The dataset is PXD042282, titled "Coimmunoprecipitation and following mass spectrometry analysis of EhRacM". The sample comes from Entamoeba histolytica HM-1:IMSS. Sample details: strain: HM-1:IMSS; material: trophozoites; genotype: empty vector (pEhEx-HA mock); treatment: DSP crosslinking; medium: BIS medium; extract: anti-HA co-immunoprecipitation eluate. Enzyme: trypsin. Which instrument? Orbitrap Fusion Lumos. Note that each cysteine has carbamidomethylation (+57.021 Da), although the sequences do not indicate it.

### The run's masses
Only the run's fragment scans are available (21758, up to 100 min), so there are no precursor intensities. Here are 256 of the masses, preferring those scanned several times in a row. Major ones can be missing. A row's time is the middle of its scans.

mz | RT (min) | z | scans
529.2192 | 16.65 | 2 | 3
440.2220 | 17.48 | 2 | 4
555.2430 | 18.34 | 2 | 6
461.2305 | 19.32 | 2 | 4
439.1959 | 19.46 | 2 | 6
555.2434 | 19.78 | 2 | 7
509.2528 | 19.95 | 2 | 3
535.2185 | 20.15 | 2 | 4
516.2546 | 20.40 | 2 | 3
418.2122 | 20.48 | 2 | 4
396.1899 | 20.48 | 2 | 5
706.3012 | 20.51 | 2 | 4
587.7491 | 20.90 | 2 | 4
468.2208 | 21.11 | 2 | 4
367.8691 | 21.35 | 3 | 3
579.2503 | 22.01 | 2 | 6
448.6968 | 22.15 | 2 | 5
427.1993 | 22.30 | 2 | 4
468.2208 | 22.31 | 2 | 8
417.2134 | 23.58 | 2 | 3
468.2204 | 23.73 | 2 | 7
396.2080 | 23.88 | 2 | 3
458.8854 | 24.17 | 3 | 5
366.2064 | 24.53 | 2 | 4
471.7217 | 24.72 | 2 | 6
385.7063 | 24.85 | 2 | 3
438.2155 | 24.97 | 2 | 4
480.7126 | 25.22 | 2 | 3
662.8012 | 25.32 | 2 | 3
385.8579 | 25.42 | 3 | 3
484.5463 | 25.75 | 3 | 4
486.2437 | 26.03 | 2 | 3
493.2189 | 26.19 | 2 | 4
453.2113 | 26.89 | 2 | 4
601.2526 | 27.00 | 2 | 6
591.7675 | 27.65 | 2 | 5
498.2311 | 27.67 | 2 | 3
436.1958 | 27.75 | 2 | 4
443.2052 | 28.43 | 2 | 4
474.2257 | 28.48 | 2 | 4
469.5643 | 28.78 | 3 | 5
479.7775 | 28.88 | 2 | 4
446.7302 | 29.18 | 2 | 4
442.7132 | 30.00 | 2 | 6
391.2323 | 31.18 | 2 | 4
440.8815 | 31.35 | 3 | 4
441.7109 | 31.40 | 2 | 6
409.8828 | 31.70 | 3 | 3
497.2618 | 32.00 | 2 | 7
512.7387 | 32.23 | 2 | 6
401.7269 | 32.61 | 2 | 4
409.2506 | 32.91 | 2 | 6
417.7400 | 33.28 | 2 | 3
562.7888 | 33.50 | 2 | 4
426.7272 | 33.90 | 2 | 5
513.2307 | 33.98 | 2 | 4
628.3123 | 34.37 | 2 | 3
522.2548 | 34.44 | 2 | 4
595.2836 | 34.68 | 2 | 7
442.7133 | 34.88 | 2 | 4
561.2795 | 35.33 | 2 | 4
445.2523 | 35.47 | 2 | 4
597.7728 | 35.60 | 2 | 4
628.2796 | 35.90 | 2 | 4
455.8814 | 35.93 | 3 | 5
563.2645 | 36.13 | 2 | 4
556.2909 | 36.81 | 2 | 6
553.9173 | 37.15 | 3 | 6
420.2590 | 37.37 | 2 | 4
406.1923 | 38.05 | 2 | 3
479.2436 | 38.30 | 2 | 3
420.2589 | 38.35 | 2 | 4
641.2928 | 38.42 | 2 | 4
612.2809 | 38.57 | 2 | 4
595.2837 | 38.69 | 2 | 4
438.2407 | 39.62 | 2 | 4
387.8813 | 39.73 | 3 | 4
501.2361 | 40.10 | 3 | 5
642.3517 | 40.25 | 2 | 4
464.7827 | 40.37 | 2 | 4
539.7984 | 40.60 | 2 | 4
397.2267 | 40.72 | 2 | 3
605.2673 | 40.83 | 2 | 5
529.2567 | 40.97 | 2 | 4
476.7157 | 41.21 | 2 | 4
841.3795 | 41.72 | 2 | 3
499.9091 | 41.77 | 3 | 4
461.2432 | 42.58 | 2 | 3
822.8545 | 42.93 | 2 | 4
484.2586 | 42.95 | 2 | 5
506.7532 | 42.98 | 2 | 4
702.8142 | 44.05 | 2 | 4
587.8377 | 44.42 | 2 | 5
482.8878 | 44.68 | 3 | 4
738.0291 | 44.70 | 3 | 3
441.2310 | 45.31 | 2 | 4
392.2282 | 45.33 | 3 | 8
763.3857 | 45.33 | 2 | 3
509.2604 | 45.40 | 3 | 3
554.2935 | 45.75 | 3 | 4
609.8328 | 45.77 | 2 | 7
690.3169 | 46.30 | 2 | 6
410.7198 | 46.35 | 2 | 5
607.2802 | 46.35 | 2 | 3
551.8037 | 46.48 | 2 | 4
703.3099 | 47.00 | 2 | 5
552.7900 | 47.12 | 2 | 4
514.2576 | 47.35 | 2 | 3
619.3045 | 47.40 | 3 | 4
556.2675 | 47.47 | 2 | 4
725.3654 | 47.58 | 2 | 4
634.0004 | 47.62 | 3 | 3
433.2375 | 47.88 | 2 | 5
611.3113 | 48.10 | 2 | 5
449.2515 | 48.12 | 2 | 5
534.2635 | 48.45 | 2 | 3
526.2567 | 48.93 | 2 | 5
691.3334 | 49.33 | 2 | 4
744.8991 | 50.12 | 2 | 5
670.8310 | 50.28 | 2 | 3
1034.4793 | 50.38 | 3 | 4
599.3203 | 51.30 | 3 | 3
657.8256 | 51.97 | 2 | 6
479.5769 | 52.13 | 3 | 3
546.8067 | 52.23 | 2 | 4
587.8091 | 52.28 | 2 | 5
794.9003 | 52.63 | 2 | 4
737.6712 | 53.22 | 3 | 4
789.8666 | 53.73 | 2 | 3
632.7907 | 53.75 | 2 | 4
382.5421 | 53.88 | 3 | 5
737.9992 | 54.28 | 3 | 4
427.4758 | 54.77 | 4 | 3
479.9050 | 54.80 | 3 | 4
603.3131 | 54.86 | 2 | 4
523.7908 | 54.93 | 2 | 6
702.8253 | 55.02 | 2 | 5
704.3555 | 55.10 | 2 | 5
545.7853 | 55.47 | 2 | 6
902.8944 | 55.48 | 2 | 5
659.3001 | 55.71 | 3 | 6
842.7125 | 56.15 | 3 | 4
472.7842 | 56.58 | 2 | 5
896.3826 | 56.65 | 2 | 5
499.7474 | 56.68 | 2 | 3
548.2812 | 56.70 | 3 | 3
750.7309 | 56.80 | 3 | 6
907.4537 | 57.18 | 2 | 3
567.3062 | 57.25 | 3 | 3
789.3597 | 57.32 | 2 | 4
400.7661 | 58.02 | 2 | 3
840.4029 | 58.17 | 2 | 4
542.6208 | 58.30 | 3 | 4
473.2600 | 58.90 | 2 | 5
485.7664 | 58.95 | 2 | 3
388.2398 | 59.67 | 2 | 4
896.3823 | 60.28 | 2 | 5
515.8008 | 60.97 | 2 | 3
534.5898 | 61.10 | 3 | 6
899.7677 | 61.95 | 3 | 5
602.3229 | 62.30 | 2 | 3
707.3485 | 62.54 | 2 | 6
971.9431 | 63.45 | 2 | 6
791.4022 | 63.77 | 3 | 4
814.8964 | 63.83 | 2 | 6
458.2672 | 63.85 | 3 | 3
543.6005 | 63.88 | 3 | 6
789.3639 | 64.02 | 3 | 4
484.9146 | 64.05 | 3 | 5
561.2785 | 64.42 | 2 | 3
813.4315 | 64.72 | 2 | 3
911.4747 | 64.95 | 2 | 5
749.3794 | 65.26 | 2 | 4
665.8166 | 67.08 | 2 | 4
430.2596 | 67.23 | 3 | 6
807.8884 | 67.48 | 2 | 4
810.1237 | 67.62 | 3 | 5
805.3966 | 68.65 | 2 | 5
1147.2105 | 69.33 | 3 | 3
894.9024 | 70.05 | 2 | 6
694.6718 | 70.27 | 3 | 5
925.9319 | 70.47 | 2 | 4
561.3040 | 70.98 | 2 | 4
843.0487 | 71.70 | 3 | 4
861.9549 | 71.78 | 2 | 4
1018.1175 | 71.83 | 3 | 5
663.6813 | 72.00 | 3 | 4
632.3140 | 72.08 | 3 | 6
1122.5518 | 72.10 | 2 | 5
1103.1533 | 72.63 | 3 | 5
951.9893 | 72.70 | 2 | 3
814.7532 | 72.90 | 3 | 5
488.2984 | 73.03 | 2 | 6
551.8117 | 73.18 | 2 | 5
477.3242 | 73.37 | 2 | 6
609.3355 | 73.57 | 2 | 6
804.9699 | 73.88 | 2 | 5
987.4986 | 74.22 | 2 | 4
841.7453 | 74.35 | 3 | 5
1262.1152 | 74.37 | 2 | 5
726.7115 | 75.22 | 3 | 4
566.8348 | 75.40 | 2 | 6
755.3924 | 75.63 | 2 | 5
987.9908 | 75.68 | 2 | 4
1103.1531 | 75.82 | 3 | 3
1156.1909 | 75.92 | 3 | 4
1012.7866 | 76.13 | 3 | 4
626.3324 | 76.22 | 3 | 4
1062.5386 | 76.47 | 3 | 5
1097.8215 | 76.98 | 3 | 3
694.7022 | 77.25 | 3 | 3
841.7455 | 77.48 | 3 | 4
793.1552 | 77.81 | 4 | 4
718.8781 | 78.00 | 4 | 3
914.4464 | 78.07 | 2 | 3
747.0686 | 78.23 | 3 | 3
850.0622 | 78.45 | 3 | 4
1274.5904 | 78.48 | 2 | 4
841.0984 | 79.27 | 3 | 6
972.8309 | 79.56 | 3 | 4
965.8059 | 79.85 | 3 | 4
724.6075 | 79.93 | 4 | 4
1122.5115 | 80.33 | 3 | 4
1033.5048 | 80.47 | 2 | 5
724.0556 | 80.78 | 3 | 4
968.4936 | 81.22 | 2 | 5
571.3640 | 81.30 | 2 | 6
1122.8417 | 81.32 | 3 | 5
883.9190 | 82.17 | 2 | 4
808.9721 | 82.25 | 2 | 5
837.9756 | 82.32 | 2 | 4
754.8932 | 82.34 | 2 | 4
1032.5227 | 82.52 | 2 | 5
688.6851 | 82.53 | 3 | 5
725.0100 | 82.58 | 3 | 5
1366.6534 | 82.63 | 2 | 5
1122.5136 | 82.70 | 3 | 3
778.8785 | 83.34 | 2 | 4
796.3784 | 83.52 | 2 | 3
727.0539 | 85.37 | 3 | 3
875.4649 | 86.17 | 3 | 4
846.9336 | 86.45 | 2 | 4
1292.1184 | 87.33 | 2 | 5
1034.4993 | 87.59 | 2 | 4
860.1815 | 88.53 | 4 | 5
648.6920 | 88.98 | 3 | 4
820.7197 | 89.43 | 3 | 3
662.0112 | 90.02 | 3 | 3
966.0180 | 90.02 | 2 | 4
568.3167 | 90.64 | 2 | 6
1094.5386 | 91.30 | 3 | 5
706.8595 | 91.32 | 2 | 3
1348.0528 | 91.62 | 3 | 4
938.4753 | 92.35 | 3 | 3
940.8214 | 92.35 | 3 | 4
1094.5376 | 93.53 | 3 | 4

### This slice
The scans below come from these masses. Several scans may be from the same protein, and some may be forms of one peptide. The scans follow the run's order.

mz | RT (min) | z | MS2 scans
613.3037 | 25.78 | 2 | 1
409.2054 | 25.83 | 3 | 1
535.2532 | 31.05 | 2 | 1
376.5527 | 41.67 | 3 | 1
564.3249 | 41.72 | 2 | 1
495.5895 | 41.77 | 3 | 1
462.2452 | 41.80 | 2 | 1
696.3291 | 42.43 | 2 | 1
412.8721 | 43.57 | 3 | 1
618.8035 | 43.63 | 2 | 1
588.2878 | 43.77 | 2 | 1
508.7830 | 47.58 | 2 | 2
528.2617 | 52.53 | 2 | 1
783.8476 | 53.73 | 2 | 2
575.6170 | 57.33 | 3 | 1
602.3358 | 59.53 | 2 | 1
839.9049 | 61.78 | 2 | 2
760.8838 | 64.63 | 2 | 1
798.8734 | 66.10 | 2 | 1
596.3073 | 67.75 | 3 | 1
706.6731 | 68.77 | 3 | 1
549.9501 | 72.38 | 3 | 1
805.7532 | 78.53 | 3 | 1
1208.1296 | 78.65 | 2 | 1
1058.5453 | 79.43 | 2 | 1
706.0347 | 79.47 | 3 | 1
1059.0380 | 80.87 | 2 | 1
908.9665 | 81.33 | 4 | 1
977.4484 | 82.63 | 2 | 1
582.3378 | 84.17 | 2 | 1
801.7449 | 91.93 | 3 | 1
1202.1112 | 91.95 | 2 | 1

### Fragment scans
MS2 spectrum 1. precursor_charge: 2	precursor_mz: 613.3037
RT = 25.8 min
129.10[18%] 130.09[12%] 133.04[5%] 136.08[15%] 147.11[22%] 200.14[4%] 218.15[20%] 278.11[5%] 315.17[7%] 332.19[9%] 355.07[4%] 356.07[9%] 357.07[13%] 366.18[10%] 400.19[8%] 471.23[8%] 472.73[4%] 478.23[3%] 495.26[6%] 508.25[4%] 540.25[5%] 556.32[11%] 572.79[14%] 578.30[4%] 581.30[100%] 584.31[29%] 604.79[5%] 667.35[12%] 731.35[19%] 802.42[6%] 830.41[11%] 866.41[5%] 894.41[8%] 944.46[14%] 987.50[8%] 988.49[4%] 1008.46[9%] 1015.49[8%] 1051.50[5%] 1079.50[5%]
Best hit: RQDAIM[+15.9949]YNAK
Confidence: 99%
Source protein: Coatomer subunit beta' (EHI_004590, A0A8U0WQ02)
Ion assignments: precursor-64(2+) at 581.30; b5 at 584.31; y1 at 147.11; y2 at 218.15; b6 at 731.35; y1-18 at 129.10; immonium Y at 136.08; b8-64 at 944.46; b6-64 at 667.35; y1-17 at 130.09; b7-64 at 830.41; a5 at 556.32; b6(2+) at 366.18; b8 at 1008.46; y3 at 332.19; b3 at 400.19; b9-64 at 1015.49; b7 at 894.41; b4 at 471.23; y3-17 at 315.17; y4 at 495.26; precursor-17(2+) at 604.79; internal YN at 278.11; a9 at 1051.50; b9(2+) at 540.25; b9 at 1079.50; y2-18 at 200.14; y5-64 at 578.30; y4-17 at 478.23

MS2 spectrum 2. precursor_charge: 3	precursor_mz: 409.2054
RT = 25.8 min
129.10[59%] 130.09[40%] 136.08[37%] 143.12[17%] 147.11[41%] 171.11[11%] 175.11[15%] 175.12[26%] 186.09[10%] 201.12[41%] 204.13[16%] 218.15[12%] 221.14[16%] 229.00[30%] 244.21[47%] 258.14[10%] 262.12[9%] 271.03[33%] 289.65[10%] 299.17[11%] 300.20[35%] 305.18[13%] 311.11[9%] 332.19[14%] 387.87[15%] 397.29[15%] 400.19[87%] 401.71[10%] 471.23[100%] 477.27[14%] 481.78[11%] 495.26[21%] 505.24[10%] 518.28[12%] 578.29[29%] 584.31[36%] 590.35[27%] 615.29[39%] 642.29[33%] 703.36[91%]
Same neutral mass as scan 1, in a different charge state and at about the same time. Recurring here: that scan's b3, b4, b5, y1, y2, y3 and y4.
Best hit: RQDAIM[+15.9949]YNAK
Confidence: 99%
Source protein: Coatomer subunit beta' (EHI_004590, A0A8U0WQ02)
Ion assignments: b4 at 471.23; b3 at 400.19; y1-18 at 129.10; y1 at 147.11; y2-17 at 201.12; y1-17 at 130.09; immonium Y at 136.08; b5 at 584.31; y5 at 642.29; y5-64 at 578.29; y4 at 495.26; precursor-64(3+) at 387.87; y3 at 332.19; y2 at 218.15; internal NA at 186.09; internal M[+15.9949]Y at 311.11

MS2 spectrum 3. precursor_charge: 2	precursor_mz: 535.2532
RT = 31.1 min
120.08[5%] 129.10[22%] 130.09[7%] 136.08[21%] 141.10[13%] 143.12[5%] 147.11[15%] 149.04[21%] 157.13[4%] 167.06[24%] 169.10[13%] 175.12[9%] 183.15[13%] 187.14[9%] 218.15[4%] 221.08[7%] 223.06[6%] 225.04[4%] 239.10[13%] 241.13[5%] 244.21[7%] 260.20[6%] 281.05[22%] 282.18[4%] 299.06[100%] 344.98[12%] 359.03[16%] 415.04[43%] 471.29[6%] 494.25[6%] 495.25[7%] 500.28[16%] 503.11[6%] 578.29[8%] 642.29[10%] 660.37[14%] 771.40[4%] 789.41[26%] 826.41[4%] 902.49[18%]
Against scan 1, the neutral mass is about 156.10 Da lighter. Shared peaks include scan 1's y1, y2 and y4.
Best hit: QDAIM[+15.9949]YNAK
Confidence: 90%
Source protein: Coatomer subunit beta' (EHI_004590, A0A8U0WQ02)
Ion assignments: y1-18 at 129.10; immonium Y at 136.08; y1 at 147.11; y5 at 642.29; y5-64 at 578.29; y1-17 at 130.09; y4 at 495.25; y7 at 826.41; y2 at 218.15
Probable second peptide in the scan: APIEGQSQLK (2+, m/z 535.80): b2 at 169.10; y2 at 260.20; b3 at 282.18; y6 at 660.37; y7 at 789.41; y8 at 902.49

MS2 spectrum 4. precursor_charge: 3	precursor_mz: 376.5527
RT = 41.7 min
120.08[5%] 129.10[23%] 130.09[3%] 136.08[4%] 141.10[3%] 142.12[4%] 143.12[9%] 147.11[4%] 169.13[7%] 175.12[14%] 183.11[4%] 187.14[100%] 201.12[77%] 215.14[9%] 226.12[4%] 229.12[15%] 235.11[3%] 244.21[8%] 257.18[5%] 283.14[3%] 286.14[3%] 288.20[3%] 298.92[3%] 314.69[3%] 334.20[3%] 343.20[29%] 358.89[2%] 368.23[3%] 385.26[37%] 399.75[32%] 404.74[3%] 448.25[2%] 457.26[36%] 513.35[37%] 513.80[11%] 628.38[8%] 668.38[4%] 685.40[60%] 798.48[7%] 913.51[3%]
Best hit: TLDIGDKPIR
Confidence: 99%
Source protein: Coatomer subunit beta' (EHI_004590, A0A8U0WQ02)
Ion assignments: a2 at 187.14; internal LD-28 at 201.12; y6 at 685.40; y4 at 513.35; y3 at 385.26; y8(2+) at 457.26; y7(2+) at 399.75; y6(2+) at 343.20; internal LD at 229.12; y1 at 175.12; y9(2+) at 513.80; b2 at 215.14; y5 at 628.38; y7 at 798.48; y4(2+) at 257.18; y6-17 at 668.38; y3-17 at 368.23; internal DIG at 286.14; y5(2+) at 314.69; y2 at 288.20; y8 at 913.51; y6-18(2+) at 334.20; y8-18(2+) at 448.25

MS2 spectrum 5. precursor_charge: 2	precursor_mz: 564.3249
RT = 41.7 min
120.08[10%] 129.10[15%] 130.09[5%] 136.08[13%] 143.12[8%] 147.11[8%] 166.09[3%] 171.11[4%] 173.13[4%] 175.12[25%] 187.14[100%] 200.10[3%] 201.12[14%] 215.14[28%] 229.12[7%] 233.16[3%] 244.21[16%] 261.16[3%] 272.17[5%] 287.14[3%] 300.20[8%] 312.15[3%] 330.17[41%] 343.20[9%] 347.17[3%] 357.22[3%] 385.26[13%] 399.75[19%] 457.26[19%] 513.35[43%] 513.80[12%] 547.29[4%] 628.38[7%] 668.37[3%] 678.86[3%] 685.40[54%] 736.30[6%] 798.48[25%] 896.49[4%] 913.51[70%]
The same neutral mass as scan 4, at another charge and at about the same time. Shared peaks include scan 4's y5, y6, y6(2+), y7, y7(2+), y8, y8(2+) and y9(2+).
Best hit: TLDIGDKPIR
Confidence: 99%
Source protein: Coatomer subunit beta' (EHI_004590, A0A8U0WQ02)
Ion assignments: a2 at 187.14; y8 at 913.51; y6 at 685.40; y4 at 513.35; b3 at 330.17; b2 at 215.14; y1 at 175.12; y7 at 798.48; y8(2+) at 457.26; y7(2+) at 399.75; internal LD-28 at 201.12; y3 at 385.26; y9(2+) at 513.80; y6(2+) at 343.20; internal IG-28 at 143.12; internal LD at 229.12; y5 at 628.38; y8-17 at 896.49; internal IG at 171.11; b3-18 at 312.15; y6-17 at 668.37

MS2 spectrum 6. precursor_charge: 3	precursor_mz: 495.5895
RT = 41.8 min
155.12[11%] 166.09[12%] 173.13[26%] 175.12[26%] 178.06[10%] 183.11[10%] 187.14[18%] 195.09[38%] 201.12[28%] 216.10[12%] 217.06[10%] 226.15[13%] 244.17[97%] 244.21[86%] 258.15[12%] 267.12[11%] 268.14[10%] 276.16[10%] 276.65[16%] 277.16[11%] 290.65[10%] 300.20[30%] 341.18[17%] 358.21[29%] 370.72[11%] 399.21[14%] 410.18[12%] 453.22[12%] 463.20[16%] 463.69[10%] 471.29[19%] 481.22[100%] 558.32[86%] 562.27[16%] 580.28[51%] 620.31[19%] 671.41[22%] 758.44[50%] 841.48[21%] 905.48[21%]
Best hit: GHTNAVM[+15.9949]SLSLNPK
Confidence: 99%
Source protein: Coatomer subunit beta' (EHI_004590, A0A8U0WQ02)
Ion assignments: b5 at 481.22; y2 at 244.17; y5 at 558.32; b6 at 580.28; y7 at 758.44; b2 at 195.09; y3 at 358.21; internal SL at 201.12; internal SL-28 at 173.13; y6 at 671.41; y8-64 at 841.48; y8 at 905.48; y4 at 471.29; y3-17 at 341.18; b5-18 at 463.20; b6-18 at 562.27; y2-18 at 226.15; b4 at 410.18; a5 at 453.22; internal TN at 216.10; y7-18(2+) at 370.72; internal SL-18 at 183.11; b6(2+) at 290.65

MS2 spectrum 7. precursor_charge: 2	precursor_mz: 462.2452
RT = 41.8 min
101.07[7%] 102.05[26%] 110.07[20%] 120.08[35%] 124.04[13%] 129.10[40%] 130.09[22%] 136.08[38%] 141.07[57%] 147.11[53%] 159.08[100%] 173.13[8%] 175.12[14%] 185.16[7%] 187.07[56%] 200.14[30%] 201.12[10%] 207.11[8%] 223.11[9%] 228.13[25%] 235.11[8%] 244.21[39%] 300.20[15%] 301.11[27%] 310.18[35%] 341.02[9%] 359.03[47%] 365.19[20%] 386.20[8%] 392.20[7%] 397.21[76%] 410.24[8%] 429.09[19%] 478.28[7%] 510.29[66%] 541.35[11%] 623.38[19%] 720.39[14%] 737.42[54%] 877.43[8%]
Best hit: GENIISYK
Confidence: 99%
Source protein: Coatomer subunit beta' (EHI_004590, A0A8U0WQ02)
Ion assignments: a2 at 159.08; y3 at 397.21; y4 at 510.29; b2 at 187.07; y6 at 737.42; y1 at 147.11; y1-18 at 129.10; immonium Y at 136.08; y2 at 310.18; internal NI-28 at 200.14; b3 at 301.11; immonium E at 102.05; internal NI at 228.13; y1-17 at 130.09; y5 at 623.38; y6-17 at 720.39; internal IS at 201.12; internal IS-28 at 173.13

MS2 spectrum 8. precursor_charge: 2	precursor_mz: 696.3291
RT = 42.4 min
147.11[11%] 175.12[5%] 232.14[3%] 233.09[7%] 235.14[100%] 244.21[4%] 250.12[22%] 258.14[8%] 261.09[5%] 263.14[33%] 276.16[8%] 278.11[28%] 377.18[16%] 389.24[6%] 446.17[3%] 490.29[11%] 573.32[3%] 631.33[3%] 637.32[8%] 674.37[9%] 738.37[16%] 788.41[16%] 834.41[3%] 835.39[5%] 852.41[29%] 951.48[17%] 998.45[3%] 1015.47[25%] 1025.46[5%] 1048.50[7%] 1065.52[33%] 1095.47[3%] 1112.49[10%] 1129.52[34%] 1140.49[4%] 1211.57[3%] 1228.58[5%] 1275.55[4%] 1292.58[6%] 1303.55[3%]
Best hit: VYNYNTM[+15.9949]TLEK
Confidence: 99%
Source protein: Coatomer subunit beta' (EHI_004590, A0A8U0WQ02)
Ion assignments: a2 at 235.14; y9 at 1129.52; y9-64 at 1065.52; b2 at 263.14; y7 at 852.41; internal YN at 278.11; y8 at 1015.47; internal YN-28 at 250.12; y8-64 at 951.48; y7-64 at 788.41; y6 at 738.37; b3 at 377.18; y4 at 490.29; y1 at 147.11; y9-17 at 1112.49; y6-64 at 674.37; y5 at 637.32; y2 at 276.16; y2-18 at 258.14; y10 at 1292.58; y3 at 389.24; y10-64 at 1228.58; y7-17 at 835.39; y10-17 at 1275.55; y5-64 at 573.32; y8-17 at 998.45; y7-18 at 834.41

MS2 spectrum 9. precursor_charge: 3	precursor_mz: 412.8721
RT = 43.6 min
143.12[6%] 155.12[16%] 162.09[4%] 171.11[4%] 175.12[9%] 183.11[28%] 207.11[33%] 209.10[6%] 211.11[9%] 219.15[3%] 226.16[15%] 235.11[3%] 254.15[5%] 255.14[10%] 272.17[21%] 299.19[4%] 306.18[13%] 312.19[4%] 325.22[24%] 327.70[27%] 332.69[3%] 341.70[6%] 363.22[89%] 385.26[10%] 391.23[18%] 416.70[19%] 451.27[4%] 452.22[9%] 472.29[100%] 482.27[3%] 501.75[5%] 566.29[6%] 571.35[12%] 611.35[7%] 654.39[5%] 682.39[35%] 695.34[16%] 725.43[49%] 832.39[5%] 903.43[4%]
Best hit: SFVAHEDYIR
Confidence: 99%
Source protein: Coatomer subunit beta' (EHI_004590, A0A8U0WQ02)
Ion assignments: a2 at 207.11; y6(2+) at 416.70; y5 at 695.34; a3 at 306.18; y7(2+) at 452.22; y1 at 175.12; y4 at 566.29; y6 at 832.39; y8(2+) at 501.75; y3 at 451.27; y7 at 903.43; b2 at 235.11

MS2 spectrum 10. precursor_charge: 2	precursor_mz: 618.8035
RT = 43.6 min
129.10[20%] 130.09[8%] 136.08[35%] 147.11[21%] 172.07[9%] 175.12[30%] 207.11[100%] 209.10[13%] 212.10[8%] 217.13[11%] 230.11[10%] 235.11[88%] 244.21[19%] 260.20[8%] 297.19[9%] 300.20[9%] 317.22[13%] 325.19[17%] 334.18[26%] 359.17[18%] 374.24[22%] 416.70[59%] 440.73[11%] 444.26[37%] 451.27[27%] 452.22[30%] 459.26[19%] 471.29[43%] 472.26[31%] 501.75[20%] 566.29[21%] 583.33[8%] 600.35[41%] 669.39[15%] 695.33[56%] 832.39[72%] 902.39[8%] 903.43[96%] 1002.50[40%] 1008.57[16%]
Same neutral mass as scan 9, at another charge and at about the same time. Recurring here: that scan's y3, y4, y5, y6, y6(2+), y7, y7(2+) and y8(2+).
Best hit: SFVAHEDYIR
Confidence: 99%
Source protein: Coatomer subunit beta' (EHI_004590, A0A8U0WQ02)
Ion assignments: a2 at 207.11; y7 at 903.43; b2 at 235.11; y6 at 832.39; y6(2+) at 416.70; y5 at 695.33; y8 at 1002.50; immonium Y at 136.08; y1 at 175.12; y7(2+) at 452.22; y3 at 451.27; b3 at 334.18; y4 at 566.29; y8(2+) at 501.75; internal AH at 209.10

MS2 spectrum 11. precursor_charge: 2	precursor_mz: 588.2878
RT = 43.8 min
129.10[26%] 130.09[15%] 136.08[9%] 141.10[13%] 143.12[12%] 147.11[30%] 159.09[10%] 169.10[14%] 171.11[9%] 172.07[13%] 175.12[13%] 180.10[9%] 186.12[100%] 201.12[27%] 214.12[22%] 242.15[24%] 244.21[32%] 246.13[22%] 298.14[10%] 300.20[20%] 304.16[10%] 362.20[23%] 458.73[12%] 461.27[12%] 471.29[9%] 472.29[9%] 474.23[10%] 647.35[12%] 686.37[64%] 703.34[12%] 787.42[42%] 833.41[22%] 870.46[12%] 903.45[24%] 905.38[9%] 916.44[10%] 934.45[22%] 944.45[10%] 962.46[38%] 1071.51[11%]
Best hit: NVEGEWVNTK
Confidence: 99%
Source protein: Uncharacterized protein (EHI_199150, C4LWW0)
Ion assignments: a2 at 186.12; y8 at 962.46; y1 at 147.11; y1-18 at 129.10; y3 at 362.20; b2 at 214.12; y7 at 833.41; y1-17 at 130.09; y5 at 647.35; y4 at 461.27; y8-18 at 944.45; immonium W at 159.09
Probable second peptide in the scan: AGLM[+15.9949]TPAEIEK (2+, m/z 588.30): b3 at 242.15; y6 at 686.37; y7 at 787.42; y8 at 934.45

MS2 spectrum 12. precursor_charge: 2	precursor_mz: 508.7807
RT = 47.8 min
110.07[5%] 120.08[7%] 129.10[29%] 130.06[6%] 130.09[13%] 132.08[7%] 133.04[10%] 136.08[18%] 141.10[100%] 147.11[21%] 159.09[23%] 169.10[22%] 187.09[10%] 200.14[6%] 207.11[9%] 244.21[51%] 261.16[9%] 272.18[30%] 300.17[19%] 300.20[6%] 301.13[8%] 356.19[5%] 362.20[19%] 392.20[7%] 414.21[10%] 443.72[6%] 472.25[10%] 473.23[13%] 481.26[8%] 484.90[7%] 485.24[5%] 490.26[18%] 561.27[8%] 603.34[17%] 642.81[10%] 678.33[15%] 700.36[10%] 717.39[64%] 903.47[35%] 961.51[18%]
Best hit: IWNIQTNK
Confidence: 99%
Source protein: Coatomer subunit beta' (EHI_004590, A0A8U0WQ02)
Ion assignments: y6 at 717.39; y7 at 903.47; a2 at 272.18; y1-18 at 129.10; immonium W at 159.09; y1 at 147.11; y3 at 362.20; b2 at 300.17; y4 at 490.26; y5 at 603.34; y1-17 at 130.09; y4-17 at 473.23; y4-18 at 472.25; b3 at 414.21; y6-17 at 700.36; y2 at 261.16; internal WN at 301.13; y7-17(2+) at 443.72; internal NIQ at 356.19

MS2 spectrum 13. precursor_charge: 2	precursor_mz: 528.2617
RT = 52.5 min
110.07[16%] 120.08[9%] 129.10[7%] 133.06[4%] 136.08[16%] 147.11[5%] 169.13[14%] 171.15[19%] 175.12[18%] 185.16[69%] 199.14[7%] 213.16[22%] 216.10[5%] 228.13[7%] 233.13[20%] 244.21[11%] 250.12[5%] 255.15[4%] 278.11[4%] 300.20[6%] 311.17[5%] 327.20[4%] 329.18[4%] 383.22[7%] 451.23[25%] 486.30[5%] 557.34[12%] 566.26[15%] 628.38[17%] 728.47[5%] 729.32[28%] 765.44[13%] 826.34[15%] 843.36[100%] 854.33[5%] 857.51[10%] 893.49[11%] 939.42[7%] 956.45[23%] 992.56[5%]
Best hit: VLNYDFER
Confidence: 99%
Source protein: Coatomer subunit beta' (EHI_004590, A0A8U0WQ02)
Ion assignments: y6 at 843.36; a2 at 185.16; y5 at 729.32; y3 at 451.23; y7 at 956.45; b2 at 213.16; y1 at 175.12; immonium Y at 136.08; y4 at 566.26; y6-17 at 826.34; immonium F at 120.08; internal LN at 228.13; y7-17 at 939.42; internal NY-28 at 250.12; b3 at 327.20; internal NY at 278.11
Probable second peptide in the scan: M[+15.9949]INTLVQHAATLPR (3+, m/z 527.62): y4 at 486.30; y5 at 557.34; y6 at 628.38; y7 at 765.44; y8 at 893.49; y9 at 992.56

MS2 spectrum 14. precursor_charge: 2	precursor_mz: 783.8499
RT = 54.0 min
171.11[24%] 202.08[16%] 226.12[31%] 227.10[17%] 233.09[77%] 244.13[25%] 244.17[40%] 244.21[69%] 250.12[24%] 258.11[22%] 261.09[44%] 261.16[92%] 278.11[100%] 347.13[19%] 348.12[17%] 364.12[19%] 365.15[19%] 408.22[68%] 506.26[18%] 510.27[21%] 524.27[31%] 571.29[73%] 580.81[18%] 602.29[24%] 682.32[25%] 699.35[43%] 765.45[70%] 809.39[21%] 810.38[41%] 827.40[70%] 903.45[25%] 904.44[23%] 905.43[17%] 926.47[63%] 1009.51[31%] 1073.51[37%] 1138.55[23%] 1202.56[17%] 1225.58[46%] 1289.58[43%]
Best hit: YNSEM[+15.9949]VQQYFNK
Confidence: 99%
Source protein: Coatomer subunit beta' (EHI_004590, A0A8U0WQ02)
Ion assignments: b2 at 278.11; y2 at 261.16; y4 at 571.29; y6 at 827.40; y3 at 408.22; y7 at 926.47; y10-64 at 1225.58; b2-17 at 261.09; y5 at 699.35; y10 at 1289.58; y6-17 at 810.38; y8 at 1073.51; y8-64 at 1009.51; y5-17 at 682.32; y2-17 at 244.13; a2 at 250.12; y9-64 at 1138.55; b3 at 365.15; internal SEM[+15.9949] at 364.12; b3-18 at 347.13; b3-17 at 348.12; y9 at 1202.56; internal NS at 202.08

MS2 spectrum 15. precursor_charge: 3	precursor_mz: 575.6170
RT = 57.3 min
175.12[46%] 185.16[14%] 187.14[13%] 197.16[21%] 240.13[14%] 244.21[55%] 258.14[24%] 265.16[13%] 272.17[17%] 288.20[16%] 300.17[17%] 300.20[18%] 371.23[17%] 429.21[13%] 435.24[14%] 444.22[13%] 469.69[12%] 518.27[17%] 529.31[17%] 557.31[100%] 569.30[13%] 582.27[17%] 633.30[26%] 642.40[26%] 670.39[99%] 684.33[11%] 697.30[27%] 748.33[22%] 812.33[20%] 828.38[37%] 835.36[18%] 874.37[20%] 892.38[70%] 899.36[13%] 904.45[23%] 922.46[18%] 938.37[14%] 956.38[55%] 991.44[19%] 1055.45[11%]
Best hit: KEWIIVGSDDM[+15.9949]M[+15.9949]IR
Confidence: 99%
Source protein: Coatomer subunit beta' (EHI_004590, A0A8U0WQ02)
Ion assignments: b4 at 557.31; b5 at 670.39; y8-64 at 892.38; y8 at 956.38; y1 at 175.12; y5 at 697.30; y5-64 at 633.30; a5 at 642.40; b2 at 258.14; y6-64 at 748.33; y6 at 812.33; y7-64 at 835.36; internal WI at 300.17; y4 at 582.27; y4-64 at 518.27; internal WI-28 at 272.17; a4 at 529.31; y2 at 288.20; y3 at 435.24; y8-18 at 938.37; b2-18 at 240.13; y7 at 899.36; internal EWI at 429.21; b3 at 444.22; y8-18(2+) at 469.69; y9 at 1055.45

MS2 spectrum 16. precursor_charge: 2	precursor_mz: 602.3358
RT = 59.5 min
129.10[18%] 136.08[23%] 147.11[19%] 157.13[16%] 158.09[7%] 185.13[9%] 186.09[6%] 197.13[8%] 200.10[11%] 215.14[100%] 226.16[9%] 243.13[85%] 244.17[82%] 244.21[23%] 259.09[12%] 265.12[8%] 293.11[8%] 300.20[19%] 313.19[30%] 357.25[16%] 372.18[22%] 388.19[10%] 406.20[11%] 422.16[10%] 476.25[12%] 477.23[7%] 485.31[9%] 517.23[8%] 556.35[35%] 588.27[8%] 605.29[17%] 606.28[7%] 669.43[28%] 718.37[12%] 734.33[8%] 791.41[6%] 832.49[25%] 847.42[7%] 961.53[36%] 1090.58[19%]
Best hit: IEEYLAQIPK
Confidence: 99%
Source protein: Coatomer subunit beta' (EHI_004590, A0A8U0WQ02)
Ion assignments: a2 at 215.14; b2 at 243.13; y2 at 244.17; y8 at 961.53; y5 at 556.35; internal LAQ at 313.19; y6 at 669.43; y7 at 832.49; immonium Y at 136.08; b3 at 372.18; y9 at 1090.58; y1 at 147.11; y1-18 at 129.10; y3 at 357.25; internal LA-28 at 157.13; internal EE at 259.09; internal YLAQ at 476.25; internal AQ at 200.10; internal EYL at 406.20; internal EEY at 422.16; internal EYL-18 at 388.19; y2-18 at 226.16; internal LA at 185.13; y4 at 485.31; internal EY at 293.11; b4-18 at 517.23; internal EY-28 at 265.12; internal EYLA at 477.23; b7 at 847.42

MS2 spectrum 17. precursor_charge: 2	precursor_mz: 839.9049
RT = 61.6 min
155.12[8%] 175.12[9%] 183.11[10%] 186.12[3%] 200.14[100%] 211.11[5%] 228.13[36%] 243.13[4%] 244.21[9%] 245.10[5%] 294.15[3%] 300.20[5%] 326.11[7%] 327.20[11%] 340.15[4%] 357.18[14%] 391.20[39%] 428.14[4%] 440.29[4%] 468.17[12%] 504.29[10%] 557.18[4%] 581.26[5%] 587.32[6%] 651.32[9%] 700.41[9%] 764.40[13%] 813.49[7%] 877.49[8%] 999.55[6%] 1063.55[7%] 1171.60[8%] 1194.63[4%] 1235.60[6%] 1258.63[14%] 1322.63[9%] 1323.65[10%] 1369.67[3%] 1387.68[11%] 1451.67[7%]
Best hit: NIESGDGEILM[+15.9949]LPM[+15.9949]K
Confidence: 99%
Source protein: Coatomer subunit beta' (EHI_004590, A0A8U0WQ02)
Ion assignments: a2 at 200.14; y3 at 391.20; b2 at 228.13; b3 at 357.18; y12-64 at 1258.63; y6 at 764.40; y13-64 at 1387.68; y3-64 at 327.20; y4 at 504.29; y6-64 at 700.41; y12 at 1322.63; y5 at 651.32; y11-64 at 1171.60; y7 at 877.49; y13 at 1451.67; y9 at 1063.55; y7-64 at 813.49; y5-64 at 587.32; y9-64 at 999.55; y11 at 1235.60; internal PM[+15.9949] at 245.10; b2-17 at 211.11; b3-17 at 340.15; internal IE at 243.13; y4-64 at 440.29; y2 at 294.15

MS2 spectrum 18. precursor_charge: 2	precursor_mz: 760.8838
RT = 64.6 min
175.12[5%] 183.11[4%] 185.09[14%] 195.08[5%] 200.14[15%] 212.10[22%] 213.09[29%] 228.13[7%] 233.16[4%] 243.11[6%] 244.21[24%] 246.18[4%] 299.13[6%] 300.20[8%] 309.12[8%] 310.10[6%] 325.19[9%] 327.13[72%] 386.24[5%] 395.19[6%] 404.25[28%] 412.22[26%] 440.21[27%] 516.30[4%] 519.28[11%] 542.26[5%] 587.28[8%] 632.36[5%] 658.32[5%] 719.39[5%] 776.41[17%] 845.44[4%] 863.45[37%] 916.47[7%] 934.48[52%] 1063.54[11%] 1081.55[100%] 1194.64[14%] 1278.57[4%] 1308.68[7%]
Best hit: DPNIFASGSLDGTVK
Confidence: 99%
Source protein: Coatomer subunit beta' (EHI_004590, A0A8U0WQ02)
Ion assignments: y11 at 1081.55; b3 at 327.13; y10 at 934.48; y9 at 863.45; b2 at 213.09; y4 at 404.25; b4 at 440.21; a4 at 412.22; internal PN at 212.10; y8 at 776.41; internal NI-28 at 200.14; a2 at 185.09; y12 at 1194.64; y5 at 519.28; y11-18 at 1063.54; internal PNI at 325.19; b3-18 at 309.12; b5 at 587.28; y13 at 1308.68; internal NI at 228.13; y10-18 at 916.47; b3-17 at 310.10; a3 at 299.13; b2-18 at 195.08; b6 at 658.32; y7 at 719.39; y6 at 632.36; y4-18 at 386.24; y9-18 at 845.44; y2 at 246.18

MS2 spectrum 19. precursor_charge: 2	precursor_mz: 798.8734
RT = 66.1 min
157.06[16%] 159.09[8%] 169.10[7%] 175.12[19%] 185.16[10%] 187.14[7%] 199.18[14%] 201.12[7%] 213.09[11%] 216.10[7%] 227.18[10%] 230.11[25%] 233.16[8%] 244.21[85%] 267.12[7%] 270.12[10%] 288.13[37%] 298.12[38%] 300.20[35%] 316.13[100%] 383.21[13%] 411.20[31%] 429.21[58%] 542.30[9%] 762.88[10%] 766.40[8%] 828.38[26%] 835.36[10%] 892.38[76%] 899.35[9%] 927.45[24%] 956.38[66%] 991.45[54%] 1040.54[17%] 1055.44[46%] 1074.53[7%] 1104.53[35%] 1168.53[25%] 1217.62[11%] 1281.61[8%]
Against scan 15, this peptide measures about 128.10 Da lighter. Recurring here: that scan's y1, y7, y8 and y9. Shifted by that mass: that scan's b3 to 316.13 (b2 here), b4 to 429.21 (b3 here), b5 to 542.30 (b4 here).
Best hit: EWIIVGSDDM[+15.9949]M[+15.9949]IR
Confidence: 99%
Source protein: Coatomer subunit beta' (EHI_004590, A0A8U0WQ02)
Ion assignments: b2 at 316.13; y8-64 at 892.38; y8 at 956.38; b3 at 429.21; y9-64 at 991.45; y9 at 1055.44; b2-18 at 298.12; a2 at 288.13; y10-64 at 1104.53; b3-18 at 411.20; y10 at 1168.53; y1 at 175.12; internal II-28 at 199.18; y11-64 at 1217.62; internal II at 227.18; y7-64 at 835.36; b4 at 542.30; y7 at 899.35; y11 at 1281.61; immonium W at 159.09

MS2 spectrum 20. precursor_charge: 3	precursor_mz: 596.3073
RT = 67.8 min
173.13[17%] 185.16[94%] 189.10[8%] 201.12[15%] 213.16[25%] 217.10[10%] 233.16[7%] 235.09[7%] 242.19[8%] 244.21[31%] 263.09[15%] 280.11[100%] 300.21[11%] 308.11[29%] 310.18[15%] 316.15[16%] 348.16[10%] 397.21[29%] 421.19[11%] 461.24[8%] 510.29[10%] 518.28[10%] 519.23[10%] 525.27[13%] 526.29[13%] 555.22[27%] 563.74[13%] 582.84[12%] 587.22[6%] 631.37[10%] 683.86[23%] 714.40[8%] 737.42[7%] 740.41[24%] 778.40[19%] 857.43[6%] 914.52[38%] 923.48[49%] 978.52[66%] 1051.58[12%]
Compared with scan 7, this peptide measures about 863.42 Da heavier. The peaks in common include scan 7's y2, y3, y4 and y6.
Best hit: CFLSDLKGENIISYK
Confidence: 99%
Source protein: Coatomer subunit beta' (EHI_004590, A0A8U0WQ02)
Ion assignments: a2 at 280.11; y8 at 923.48; y3 at 397.21; b2 at 308.11; y13(2+) at 740.41; y12(2+) at 683.86; internal LSD at 316.15; y2 at 310.18; y9(2+) at 526.29; y10(2+) at 582.84; y9 at 1051.58; b3 at 421.19; y4 at 510.29; y6 at 737.42
Probable second peptide in the scan: VISIM[+15.9949]ILEEK (2+, m/z 595.84): b2 at 213.16; y4 at 518.28; y5 at 631.37; y6 at 778.40; y8 at 978.52

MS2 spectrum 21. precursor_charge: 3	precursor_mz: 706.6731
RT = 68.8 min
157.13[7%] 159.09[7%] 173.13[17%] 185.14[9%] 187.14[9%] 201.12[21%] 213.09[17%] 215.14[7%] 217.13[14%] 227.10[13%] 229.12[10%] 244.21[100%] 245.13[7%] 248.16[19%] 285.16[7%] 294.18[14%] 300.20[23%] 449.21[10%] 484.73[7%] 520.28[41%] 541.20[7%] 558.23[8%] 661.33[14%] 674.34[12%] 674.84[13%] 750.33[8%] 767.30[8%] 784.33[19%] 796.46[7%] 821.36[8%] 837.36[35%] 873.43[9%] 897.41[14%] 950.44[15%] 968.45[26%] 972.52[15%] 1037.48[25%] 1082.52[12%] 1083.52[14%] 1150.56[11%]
Best hit: QHEYPELALSISDDPEFK
Confidence: 99%
Source protein: Coatomer subunit beta' (EHI_004590, A0A8U0WQ02)
Ion assignments: y4 at 520.28; y7 at 837.36; b8 at 968.45; y9 at 1037.48; b6 at 784.33; y8 at 950.44; y2 at 294.18; b7 at 897.41; y10 at 1150.56; b7(2+) at 449.21; b4 at 558.23; b6-17 at 767.30; y6 at 750.33; b4-17 at 541.20; b8(2+) at 484.73

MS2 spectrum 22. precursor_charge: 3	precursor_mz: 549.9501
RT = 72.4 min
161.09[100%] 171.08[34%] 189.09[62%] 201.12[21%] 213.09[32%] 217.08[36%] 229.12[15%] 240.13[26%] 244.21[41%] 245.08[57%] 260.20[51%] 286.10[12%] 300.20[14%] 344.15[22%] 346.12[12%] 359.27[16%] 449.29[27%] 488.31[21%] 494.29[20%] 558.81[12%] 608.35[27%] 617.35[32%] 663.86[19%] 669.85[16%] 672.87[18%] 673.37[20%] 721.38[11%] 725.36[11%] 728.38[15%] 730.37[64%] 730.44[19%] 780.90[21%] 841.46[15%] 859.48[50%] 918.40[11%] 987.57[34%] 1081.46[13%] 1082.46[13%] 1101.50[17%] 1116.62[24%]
Best hit: STDEVEKEIEEVIK
Confidence: 99%
Source protein: Uncharacterized protein (EHI_199150, C4LWW0)
Ion assignments: a2 at 161.09; y12(2+) at 730.37; b2 at 189.09; internal DE at 245.08; y2 at 260.20; y7 at 859.48; internal TD at 217.08; b2-18 at 171.08; y8 at 987.57; y5 at 617.35; y10(2+) at 608.35; y9 at 1116.62; internal DEV at 344.15; y13(2+) at 780.90; y4 at 488.31; internal EV-28 at 201.12; y11(2+)+i at 673.37; y8(2+) at 494.29; y11-18(2+) at 663.86; y6 at 730.44; y11(2+) at 672.87; y3 at 359.27; y7-18 at 841.46; internal EV at 229.12; internal TDE at 346.12; b3-18 at 286.10; y9(2+) at 558.81; b8 at 918.40; y12-18(2+) at 721.38

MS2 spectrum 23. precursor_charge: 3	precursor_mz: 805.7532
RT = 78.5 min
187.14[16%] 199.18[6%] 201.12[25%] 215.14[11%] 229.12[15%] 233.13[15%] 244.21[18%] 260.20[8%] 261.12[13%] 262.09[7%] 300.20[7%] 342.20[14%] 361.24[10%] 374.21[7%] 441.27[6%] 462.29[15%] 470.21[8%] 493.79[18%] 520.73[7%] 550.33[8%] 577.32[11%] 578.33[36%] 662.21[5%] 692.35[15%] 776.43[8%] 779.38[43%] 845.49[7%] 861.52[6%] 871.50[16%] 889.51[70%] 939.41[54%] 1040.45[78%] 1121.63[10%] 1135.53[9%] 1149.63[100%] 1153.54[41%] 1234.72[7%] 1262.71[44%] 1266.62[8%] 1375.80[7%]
Best hit: DIIVHPTLPYILTCSDDTTIK
Confidence: 99%
Source protein: Coatomer subunit beta' (EHI_004590, A0A8U0WQ02)
Ion assignments: b10 at 1149.63; y9 at 1040.45; b8 at 889.51; y8 at 939.41; b11 at 1262.71; y7 at 779.38; y10 at 1153.54; b5 at 578.33; a2 at 201.12; b9(2+) at 493.79; internal TL-28 at 187.14; b8-18 at 871.50; y6 at 692.35; b2 at 229.12; y4 at 462.29; internal PY-28 at 233.13; b3 at 342.20; internal PY at 261.12; internal TL at 215.14; y5 at 577.32; a10 at 1121.63; y3 at 361.24; y10-18 at 1135.53; y2 at 260.20; a5 at 550.33; y11 at 1266.62; b7 at 776.43; y8(2+) at 470.21; y9(2+) at 520.73; b12 at 1375.80; internal TC at 262.09; internal LPY at 374.21; a11 at 1234.72; a8 at 861.52; b4 at 441.27

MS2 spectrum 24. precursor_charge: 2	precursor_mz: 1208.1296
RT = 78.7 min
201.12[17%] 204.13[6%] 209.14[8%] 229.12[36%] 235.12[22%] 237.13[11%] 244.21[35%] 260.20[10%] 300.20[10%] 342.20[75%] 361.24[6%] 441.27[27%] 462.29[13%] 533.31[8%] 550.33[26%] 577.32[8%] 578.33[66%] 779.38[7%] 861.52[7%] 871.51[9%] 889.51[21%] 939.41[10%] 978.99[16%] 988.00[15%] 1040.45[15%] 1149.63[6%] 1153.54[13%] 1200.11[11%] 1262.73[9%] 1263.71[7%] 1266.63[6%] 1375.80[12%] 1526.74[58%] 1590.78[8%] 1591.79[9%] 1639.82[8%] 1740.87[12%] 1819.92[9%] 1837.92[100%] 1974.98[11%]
Same neutral mass as scan 23, at another charge and at about the same time. Recurring here: scan 23's y3, y4, y5, y7, y8, y9, y10 and y11.
Best hit: DIIVHPTLPYILTCSDDTTIK
Confidence: 99%
Source protein: Coatomer subunit beta' (EHI_004590, A0A8U0WQ02)
Ion assignments: y16 at 1837.92; b3 at 342.20; b5 at 578.33; y13 at 1526.74; b2 at 229.12; b4 at 441.27; a5 at 550.33; internal HP at 235.12; b8 at 889.51; a2 at 201.12; y17-18(2+) at 978.99; y17(2+) at 988.00; y9 at 1040.45; y10 at 1153.54; y4 at 462.29; y15 at 1740.87; b12 at 1375.80; y17 at 1974.98; internal VH at 237.13; y2 at 260.20; y8 at 939.41; b8-18 at 871.51; y16-18 at 1819.92; y5 at 577.32; internal VH-28 at 209.14; y14 at 1639.82; y7 at 779.38; a8 at 861.52; y11 at 1266.63; y3 at 361.24; b10 at 1149.63

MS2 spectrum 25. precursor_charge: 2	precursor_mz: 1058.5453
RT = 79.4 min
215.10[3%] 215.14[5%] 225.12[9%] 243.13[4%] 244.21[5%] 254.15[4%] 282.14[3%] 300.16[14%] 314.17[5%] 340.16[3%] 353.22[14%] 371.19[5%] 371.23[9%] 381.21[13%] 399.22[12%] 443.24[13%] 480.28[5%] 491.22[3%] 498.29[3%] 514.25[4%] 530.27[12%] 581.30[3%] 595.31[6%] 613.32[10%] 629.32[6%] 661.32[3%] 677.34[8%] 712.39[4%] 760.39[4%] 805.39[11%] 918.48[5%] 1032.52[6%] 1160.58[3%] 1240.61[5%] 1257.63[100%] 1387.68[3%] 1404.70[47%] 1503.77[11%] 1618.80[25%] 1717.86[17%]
Best hit: ELGVVDVFPQNIQFSPNGR
Confidence: 99%
Source protein: Coatomer subunit beta' (EHI_004590, A0A8U0WQ02)
Ion assignments: y11 at 1257.63; y12 at 1404.70; y14 at 1618.80; y15 at 1717.86; b3 at 300.16; b4-18 at 381.21; y4 at 443.24; b4 at 399.22; y5 at 530.27; y13 at 1503.77; y7 at 805.39; b6 at 613.32; a4 at 371.23; b2-18 at 225.12; y6 at 677.34; b6-18 at 595.31; y9 at 1032.52; y11(2+) at 629.32; b5-18 at 480.28; internal GVVD at 371.19; y11-17 at 1240.61; a2 at 215.14; internal VVD at 314.17; y8 at 918.48; b2 at 243.13; b7 at 712.39; y10 at 1160.58; y12-17 at 1387.68; internal PQN at 340.16; internal VD at 215.10; b5 at 498.29; internal PQNIQ at 581.30; b3-18 at 282.14

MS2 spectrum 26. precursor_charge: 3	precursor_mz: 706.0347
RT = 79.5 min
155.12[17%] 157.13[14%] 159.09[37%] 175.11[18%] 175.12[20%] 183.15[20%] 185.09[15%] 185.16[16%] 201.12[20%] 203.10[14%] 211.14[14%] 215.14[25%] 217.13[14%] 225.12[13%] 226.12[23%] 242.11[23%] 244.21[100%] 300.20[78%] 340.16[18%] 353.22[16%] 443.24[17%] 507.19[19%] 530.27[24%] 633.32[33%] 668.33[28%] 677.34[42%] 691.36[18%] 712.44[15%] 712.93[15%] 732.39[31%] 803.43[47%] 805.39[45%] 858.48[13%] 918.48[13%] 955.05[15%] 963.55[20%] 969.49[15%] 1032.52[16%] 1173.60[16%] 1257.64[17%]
The same neutral mass as scan 25, at another charge and at about the same time. Recurring here: scan 25's y4, y5, y6, y7, y8, y9 and y11.
Best hit: ELGVVDVFPQNIQFSPNGR
Confidence: 90%
Source protein: Coatomer subunit beta' (EHI_004590, A0A8U0WQ02)
Ion assignments: y7 at 805.39; y6 at 677.34; a2 at 215.14; y5 at 530.27; y1 at 175.12; internal PQN at 340.16; y11 at 1257.64; y4 at 443.24; y9 at 1032.52; y8 at 918.48; b2-18 at 225.12

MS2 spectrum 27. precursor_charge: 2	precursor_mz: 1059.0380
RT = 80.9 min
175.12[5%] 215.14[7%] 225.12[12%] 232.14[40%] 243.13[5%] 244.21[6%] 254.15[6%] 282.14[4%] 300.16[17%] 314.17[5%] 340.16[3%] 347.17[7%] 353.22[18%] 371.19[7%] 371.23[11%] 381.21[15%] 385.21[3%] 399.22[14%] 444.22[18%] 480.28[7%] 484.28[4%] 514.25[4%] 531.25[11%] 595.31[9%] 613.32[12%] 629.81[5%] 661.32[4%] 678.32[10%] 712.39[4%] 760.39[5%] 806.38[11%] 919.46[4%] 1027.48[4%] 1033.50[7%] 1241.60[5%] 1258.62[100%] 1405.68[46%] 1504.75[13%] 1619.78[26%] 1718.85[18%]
Against scan 26, the neutral mass is about 0.98 Da heavier. Shared peaks include scan 26's y1. Moved by the same mass: scan 26's y4 to 444.22, y5 to 531.25, y6 to 678.32, y7 to 806.38, y8 to 919.46.
Best hit: ELGVVDVFPQNIQFSPN[+0.9840]GR
Confidence: 99%
Source protein: Coatomer subunit beta' (EHI_004590, A0A8U0WQ02)
Ion assignments: y11 at 1258.62; y12 at 1405.68; y2 at 232.14; y14 at 1619.78; y4 at 444.22; y15 at 1718.85; b3 at 300.16; b4-18 at 381.21; b4 at 399.22; y13 at 1504.75; b2-18 at 225.12; b6 at 613.32; y7 at 806.38; y5 at 531.25; a4 at 371.23; y6 at 678.32; b6-18 at 595.31; y3 at 347.17; internal GVVD at 371.19; a2 at 215.14; b5-18 at 480.28; y9 at 1033.50; y11(2+) at 629.81; y11-17 at 1241.60; b2 at 243.13; internal VVD at 314.17; y1 at 175.12; y8 at 919.46; b7 at 712.39; b3-18 at 282.14; internal PQN at 340.16

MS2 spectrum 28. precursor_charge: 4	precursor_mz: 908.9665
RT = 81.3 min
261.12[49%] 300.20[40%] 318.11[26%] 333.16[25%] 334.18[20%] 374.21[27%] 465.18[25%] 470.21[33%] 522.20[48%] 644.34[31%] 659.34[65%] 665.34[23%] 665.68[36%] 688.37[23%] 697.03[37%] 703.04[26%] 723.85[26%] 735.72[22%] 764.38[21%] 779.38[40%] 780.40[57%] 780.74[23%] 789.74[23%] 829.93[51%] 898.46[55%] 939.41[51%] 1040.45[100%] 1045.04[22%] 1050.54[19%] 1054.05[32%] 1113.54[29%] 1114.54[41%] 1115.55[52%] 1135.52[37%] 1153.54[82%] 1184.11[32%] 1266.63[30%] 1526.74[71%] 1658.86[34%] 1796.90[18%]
Compared with scan 24, this peptide measures about 1217.59 Da heavier. The peaks in common include that scan's y7, y8, y9, y10, y11 and y13. Shifted by that mass: that scan's b4 to 1658.86 (b14 here).
Best hit: SFVAHEDYIRDIIVHPTLPYILTCSDDTTIK
Confidence: 90%
Source protein: Coatomer subunit beta' (EHI_004590, A0A8U0WQ02)
Ion assignments: y9 at 1040.45; y10 at 1153.54; y13 at 1526.74; b13(2+) at 780.40; b15(2+) at 898.46; b14(2+) at 829.93; y8 at 939.41; internal PY at 261.12; y7 at 779.38; y10-18 at 1135.52; b17(3+)+i at 665.68; b14 at 1658.86; y8(2+) at 470.21; b18(2+) at 1054.05; b20(2+) at 1184.11; y11 at 1266.63; internal LPY at 374.21; b12(2+) at 723.85; b18(3+) at 703.04; b17(3+) at 665.34; b20(3+) at 789.74; b18-18(2+) at 1045.04; b3 at 334.18

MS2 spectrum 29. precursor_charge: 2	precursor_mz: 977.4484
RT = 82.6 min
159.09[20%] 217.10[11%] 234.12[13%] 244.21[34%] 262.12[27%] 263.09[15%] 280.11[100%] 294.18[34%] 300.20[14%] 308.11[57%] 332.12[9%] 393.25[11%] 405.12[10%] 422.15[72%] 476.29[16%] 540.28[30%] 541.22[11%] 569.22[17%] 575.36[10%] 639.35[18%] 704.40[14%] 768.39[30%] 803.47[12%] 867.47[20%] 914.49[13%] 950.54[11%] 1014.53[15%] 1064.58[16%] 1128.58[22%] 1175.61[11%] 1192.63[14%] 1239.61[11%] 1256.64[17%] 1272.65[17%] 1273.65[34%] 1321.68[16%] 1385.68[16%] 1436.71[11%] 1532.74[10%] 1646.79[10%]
Best hit: CFNFEQNFVEVM[+15.9949]VFK
Confidence: 99%
Source protein: Coatomer subunit beta' (EHI_004590, A0A8U0WQ02)
Ion assignments: a2 at 280.11; b3 at 422.15; b2 at 308.11; y2 at 294.18; y4 at 540.28; y6 at 768.39; internal FN at 262.12; y9 at 1128.58; y7 at 867.47; y5 at 639.35; b4 at 569.22; y10 at 1256.64; y9-64 at 1064.58; y11-64 at 1321.68; y4-64 at 476.29; y11 at 1385.68; y8 at 1014.53; y10-64 at 1192.63; y6-64 at 704.40; internal FN-28 at 234.12; y7-64 at 803.47; a4 at 541.22; y3 at 393.25; y8-64 at 950.54; y10-17 at 1239.61; y5-64 at 575.36; y13 at 1646.79; y12 at 1532.74; b3-17 at 405.12

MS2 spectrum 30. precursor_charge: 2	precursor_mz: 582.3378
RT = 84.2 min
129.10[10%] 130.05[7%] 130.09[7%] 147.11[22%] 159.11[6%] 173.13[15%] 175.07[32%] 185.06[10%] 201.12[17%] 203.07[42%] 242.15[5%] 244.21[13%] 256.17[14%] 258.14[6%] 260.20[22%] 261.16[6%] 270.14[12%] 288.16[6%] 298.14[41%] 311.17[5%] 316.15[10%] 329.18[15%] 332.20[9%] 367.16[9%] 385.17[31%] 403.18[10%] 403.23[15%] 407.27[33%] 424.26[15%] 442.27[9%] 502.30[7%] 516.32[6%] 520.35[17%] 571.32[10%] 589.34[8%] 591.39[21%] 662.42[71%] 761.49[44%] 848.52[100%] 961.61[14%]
Best hit: DSLSVAALFLK
Confidence: 99%
Source protein: Coatomer subunit beta' (EHI_004590, A0A8U0WQ02)
Ion assignments: y8 at 848.52; y6 at 662.42; y7 at 761.49; b2 at 203.07; b3-18 at 298.14; y3 at 407.27; a2 at 175.07; b4-18 at 385.17; y2 at 260.20; y1 at 147.11; y5 at 591.39; internal SL at 201.12; y4 at 520.35; internal AALF at 403.23; internal SVAA at 329.18; internal SL-28 at 173.13; y9 at 961.61; internal AAL at 256.17; b2-18 at 185.06; b3 at 316.15; y1-18 at 129.10; b4 at 403.18; internal ALF at 332.20; y1-17 at 130.09; internal LF at 261.16; internal SVA at 258.14; a3 at 288.16; internal VAA at 242.15

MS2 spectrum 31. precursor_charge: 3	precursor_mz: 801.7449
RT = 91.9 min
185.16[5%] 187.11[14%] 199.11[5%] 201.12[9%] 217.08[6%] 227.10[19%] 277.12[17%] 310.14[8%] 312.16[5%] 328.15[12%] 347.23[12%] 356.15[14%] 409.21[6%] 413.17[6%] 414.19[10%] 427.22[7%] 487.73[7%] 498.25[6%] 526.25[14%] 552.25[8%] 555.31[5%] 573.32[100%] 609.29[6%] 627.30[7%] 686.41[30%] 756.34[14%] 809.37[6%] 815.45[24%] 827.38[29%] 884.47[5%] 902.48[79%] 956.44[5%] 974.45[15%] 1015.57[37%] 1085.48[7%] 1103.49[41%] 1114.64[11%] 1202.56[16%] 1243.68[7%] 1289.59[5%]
Best hit: SVPEEGLTEAFEVLSEIPETVK
Confidence: 90%
Source protein: Coatomer subunit beta' (EHI_004590, A0A8U0WQ02)
Ion assignments: y5 at 573.32; y8 at 902.48; y9 at 1015.57; y6 at 686.41; y7 at 815.45; internal PE at 227.10; internal FE at 277.12; b2 at 187.11; internal PEEGL at 526.25; internal PEE at 356.15; y3 at 347.23; internal PET at 328.15; y10 at 1114.64; internal LS at 201.12; internal PET-18 at 310.14; y11 at 1243.68; internal SEIP at 427.22; internal PEEGLT at 627.30; internal SE at 217.08; internal PEEG at 413.17; internal PE-28 at 199.11; y5-18 at 555.31; y8-18 at 884.47; b12 at 1289.59

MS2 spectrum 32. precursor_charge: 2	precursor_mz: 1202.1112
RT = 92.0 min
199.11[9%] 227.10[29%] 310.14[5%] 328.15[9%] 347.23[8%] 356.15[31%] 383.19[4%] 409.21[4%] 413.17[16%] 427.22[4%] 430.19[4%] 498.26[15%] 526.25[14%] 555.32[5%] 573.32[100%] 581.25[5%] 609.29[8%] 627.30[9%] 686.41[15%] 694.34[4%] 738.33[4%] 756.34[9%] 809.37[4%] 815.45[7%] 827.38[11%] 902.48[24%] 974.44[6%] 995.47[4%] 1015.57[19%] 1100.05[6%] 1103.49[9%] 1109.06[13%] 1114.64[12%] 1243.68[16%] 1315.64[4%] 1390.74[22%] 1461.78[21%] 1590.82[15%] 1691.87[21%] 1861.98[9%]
Same neutral mass as scan 31, at another charge and at about the same time. Shared peaks include that scan's y3, y5, y6, y7, y8, y9, y10 and y11.
Best hit: SVPEEGLTEAFEVLSEIPETVK
Confidence: 99%
Source protein: Coatomer subunit beta' (EHI_004590, A0A8U0WQ02)
Ion assignments: y5 at 573.32; internal PEE at 356.15; internal PE at 227.10; y8 at 902.48; y12 at 1390.74; y15 at 1691.87; y13 at 1461.78; y9 at 1015.57; y11 at 1243.68; internal PEEG at 413.17; y6 at 686.41; y14 at 1590.82; internal PEEGL at 526.25; y20(2+) at 1109.06; y10 at 1114.64; internal PET at 328.15; y17 at 1861.98; internal PE-28 at 199.11; internal PEEGLT at 627.30; y3 at 347.23; y7 at 815.45; y20-18(2+) at 1100.05; internal PET-18 at 310.14; b6-18 at 581.25; y5-18 at 555.32; internal SEIP at 427.22; b7-18 at 694.34; b10-18 at 995.47

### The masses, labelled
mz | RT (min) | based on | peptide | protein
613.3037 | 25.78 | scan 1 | RQDAIM[+15.9949]YNAK | Coatomer subunit beta' (A0A8U0WQ02)
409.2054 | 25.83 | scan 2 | RQDAIM[+15.9949]YNAK | Coatomer subunit beta' (A0A8U0WQ02)
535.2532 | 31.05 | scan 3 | QDAIM[+15.9949]YNAK | Coatomer subunit beta' (A0A8U0WQ02)
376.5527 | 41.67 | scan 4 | TLDIGDKPIR | Coatomer subunit beta' (A0A8U0WQ02)
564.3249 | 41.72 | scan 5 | TLDIGDKPIR | Coatomer subunit beta' (A0A8U0WQ02)
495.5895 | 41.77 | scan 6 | GHTNAVM[+15.9949]SLSLNPK | Coatomer subunit beta' (A0A8U0WQ02)
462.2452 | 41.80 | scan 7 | GENIISYK | Coatomer subunit beta' (A0A8U0WQ02)
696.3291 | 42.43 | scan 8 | VYNYNTM[+15.9949]TLEK | Coatomer subunit beta' (A0A8U0WQ02)
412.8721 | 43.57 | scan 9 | SFVAHEDYIR | Coatomer subunit beta' (A0A8U0WQ02)
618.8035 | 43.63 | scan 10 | SFVAHEDYIR | Coatomer subunit beta' (A0A8U0WQ02)
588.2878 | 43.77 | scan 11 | NVEGEWVNTK | Uncharacterized protein (C4LWW0)
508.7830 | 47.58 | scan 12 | IWNIQTNK | Coatomer subunit beta' (A0A8U0WQ02)
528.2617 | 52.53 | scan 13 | VLNYDFER | Coatomer subunit beta' (A0A8U0WQ02)
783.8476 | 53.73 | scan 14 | YNSEM[+15.9949]VQQYFNK | Coatomer subunit beta' (A0A8U0WQ02)
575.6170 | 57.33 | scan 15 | KEWIIVGSDDM[+15.9949]M[+15.9949]IR | Coatomer subunit beta' (A0A8U0WQ02)
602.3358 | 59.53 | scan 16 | IEEYLAQIPK | Coatomer subunit beta' (A0A8U0WQ02)
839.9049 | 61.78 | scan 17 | NIESGDGEILM[+15.9949]LPM[+15.9949]K | Coatomer subunit beta' (A0A8U0WQ02)
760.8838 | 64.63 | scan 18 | DPNIFASGSLDGTVK | Coatomer subunit beta' (A0A8U0WQ02)
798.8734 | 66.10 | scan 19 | EWIIVGSDDM[+15.9949]M[+15.9949]IR | Coatomer subunit beta' (A0A8U0WQ02)
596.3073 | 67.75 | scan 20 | CFLSDLKGENIISYK | Coatomer subunit beta' (A0A8U0WQ02)
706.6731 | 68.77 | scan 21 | QHEYPELALSISDDPEFK | Coatomer subunit beta' (A0A8U0WQ02)
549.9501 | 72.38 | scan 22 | STDEVEKEIEEVIK | Uncharacterized protein (C4LWW0)
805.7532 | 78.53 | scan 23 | DIIVHPTLPYILTCSDDTTIK | Coatomer subunit beta' (A0A8U0WQ02)
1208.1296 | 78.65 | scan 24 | DIIVHPTLPYILTCSDDTTIK | Coatomer subunit beta' (A0A8U0WQ02)
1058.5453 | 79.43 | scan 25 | ELGVVDVFPQNIQFSPNGR | Coatomer subunit beta' (A0A8U0WQ02)
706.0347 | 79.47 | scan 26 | ELGVVDVFPQNIQFSPNGR | Coatomer subunit beta' (A0A8U0WQ02)
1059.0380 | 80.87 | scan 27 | ELGVVDVFPQNIQFSPN[+0.9840]GR | Coatomer subunit beta' (A0A8U0WQ02)
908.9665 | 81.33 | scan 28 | SFVAHEDYIRDIIVHPTLPYILTCSDDTTIK | Coatomer subunit beta' (A0A8U0WQ02)
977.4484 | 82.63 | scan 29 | CFNFEQNFVEVM[+15.9949]VFK | Coatomer subunit beta' (A0A8U0WQ02)
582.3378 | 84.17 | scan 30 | DSLSVAALFLK | Coatomer subunit beta' (A0A8U0WQ02)
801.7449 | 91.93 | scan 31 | SVPEEGLTEAFEVLSEIPETVK | Coatomer subunit beta' (A0A8U0WQ02)
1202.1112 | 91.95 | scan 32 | SVPEEGLTEAFEVLSEIPETVK | Coatomer subunit beta' (A0A8U0WQ02)

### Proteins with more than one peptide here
- Scans 1, 2, 3, 4, 5, 6, 7, 8, 9, 10, 12, 13, 14, 15, 16, 17, 18, 19, 20, 21, 23, 24, 25, 26, 27, 28, 29, 30, 31 and 32: 23 peptides of Coatomer subunit beta' (EHI_004590, A0A8U0WQ02). These scans cover residues 51-60, 68-167, 254-261, 265-272, 316-359, 483-494, 497-518, 566-580 and 600-638 of its 800 residues.
- Scans 11 and 22: 2 peptides of Uncharacterized protein (EHI_199150, C4LWW0). These scans cover residues 13-26 and 30-39 of its 161 residues.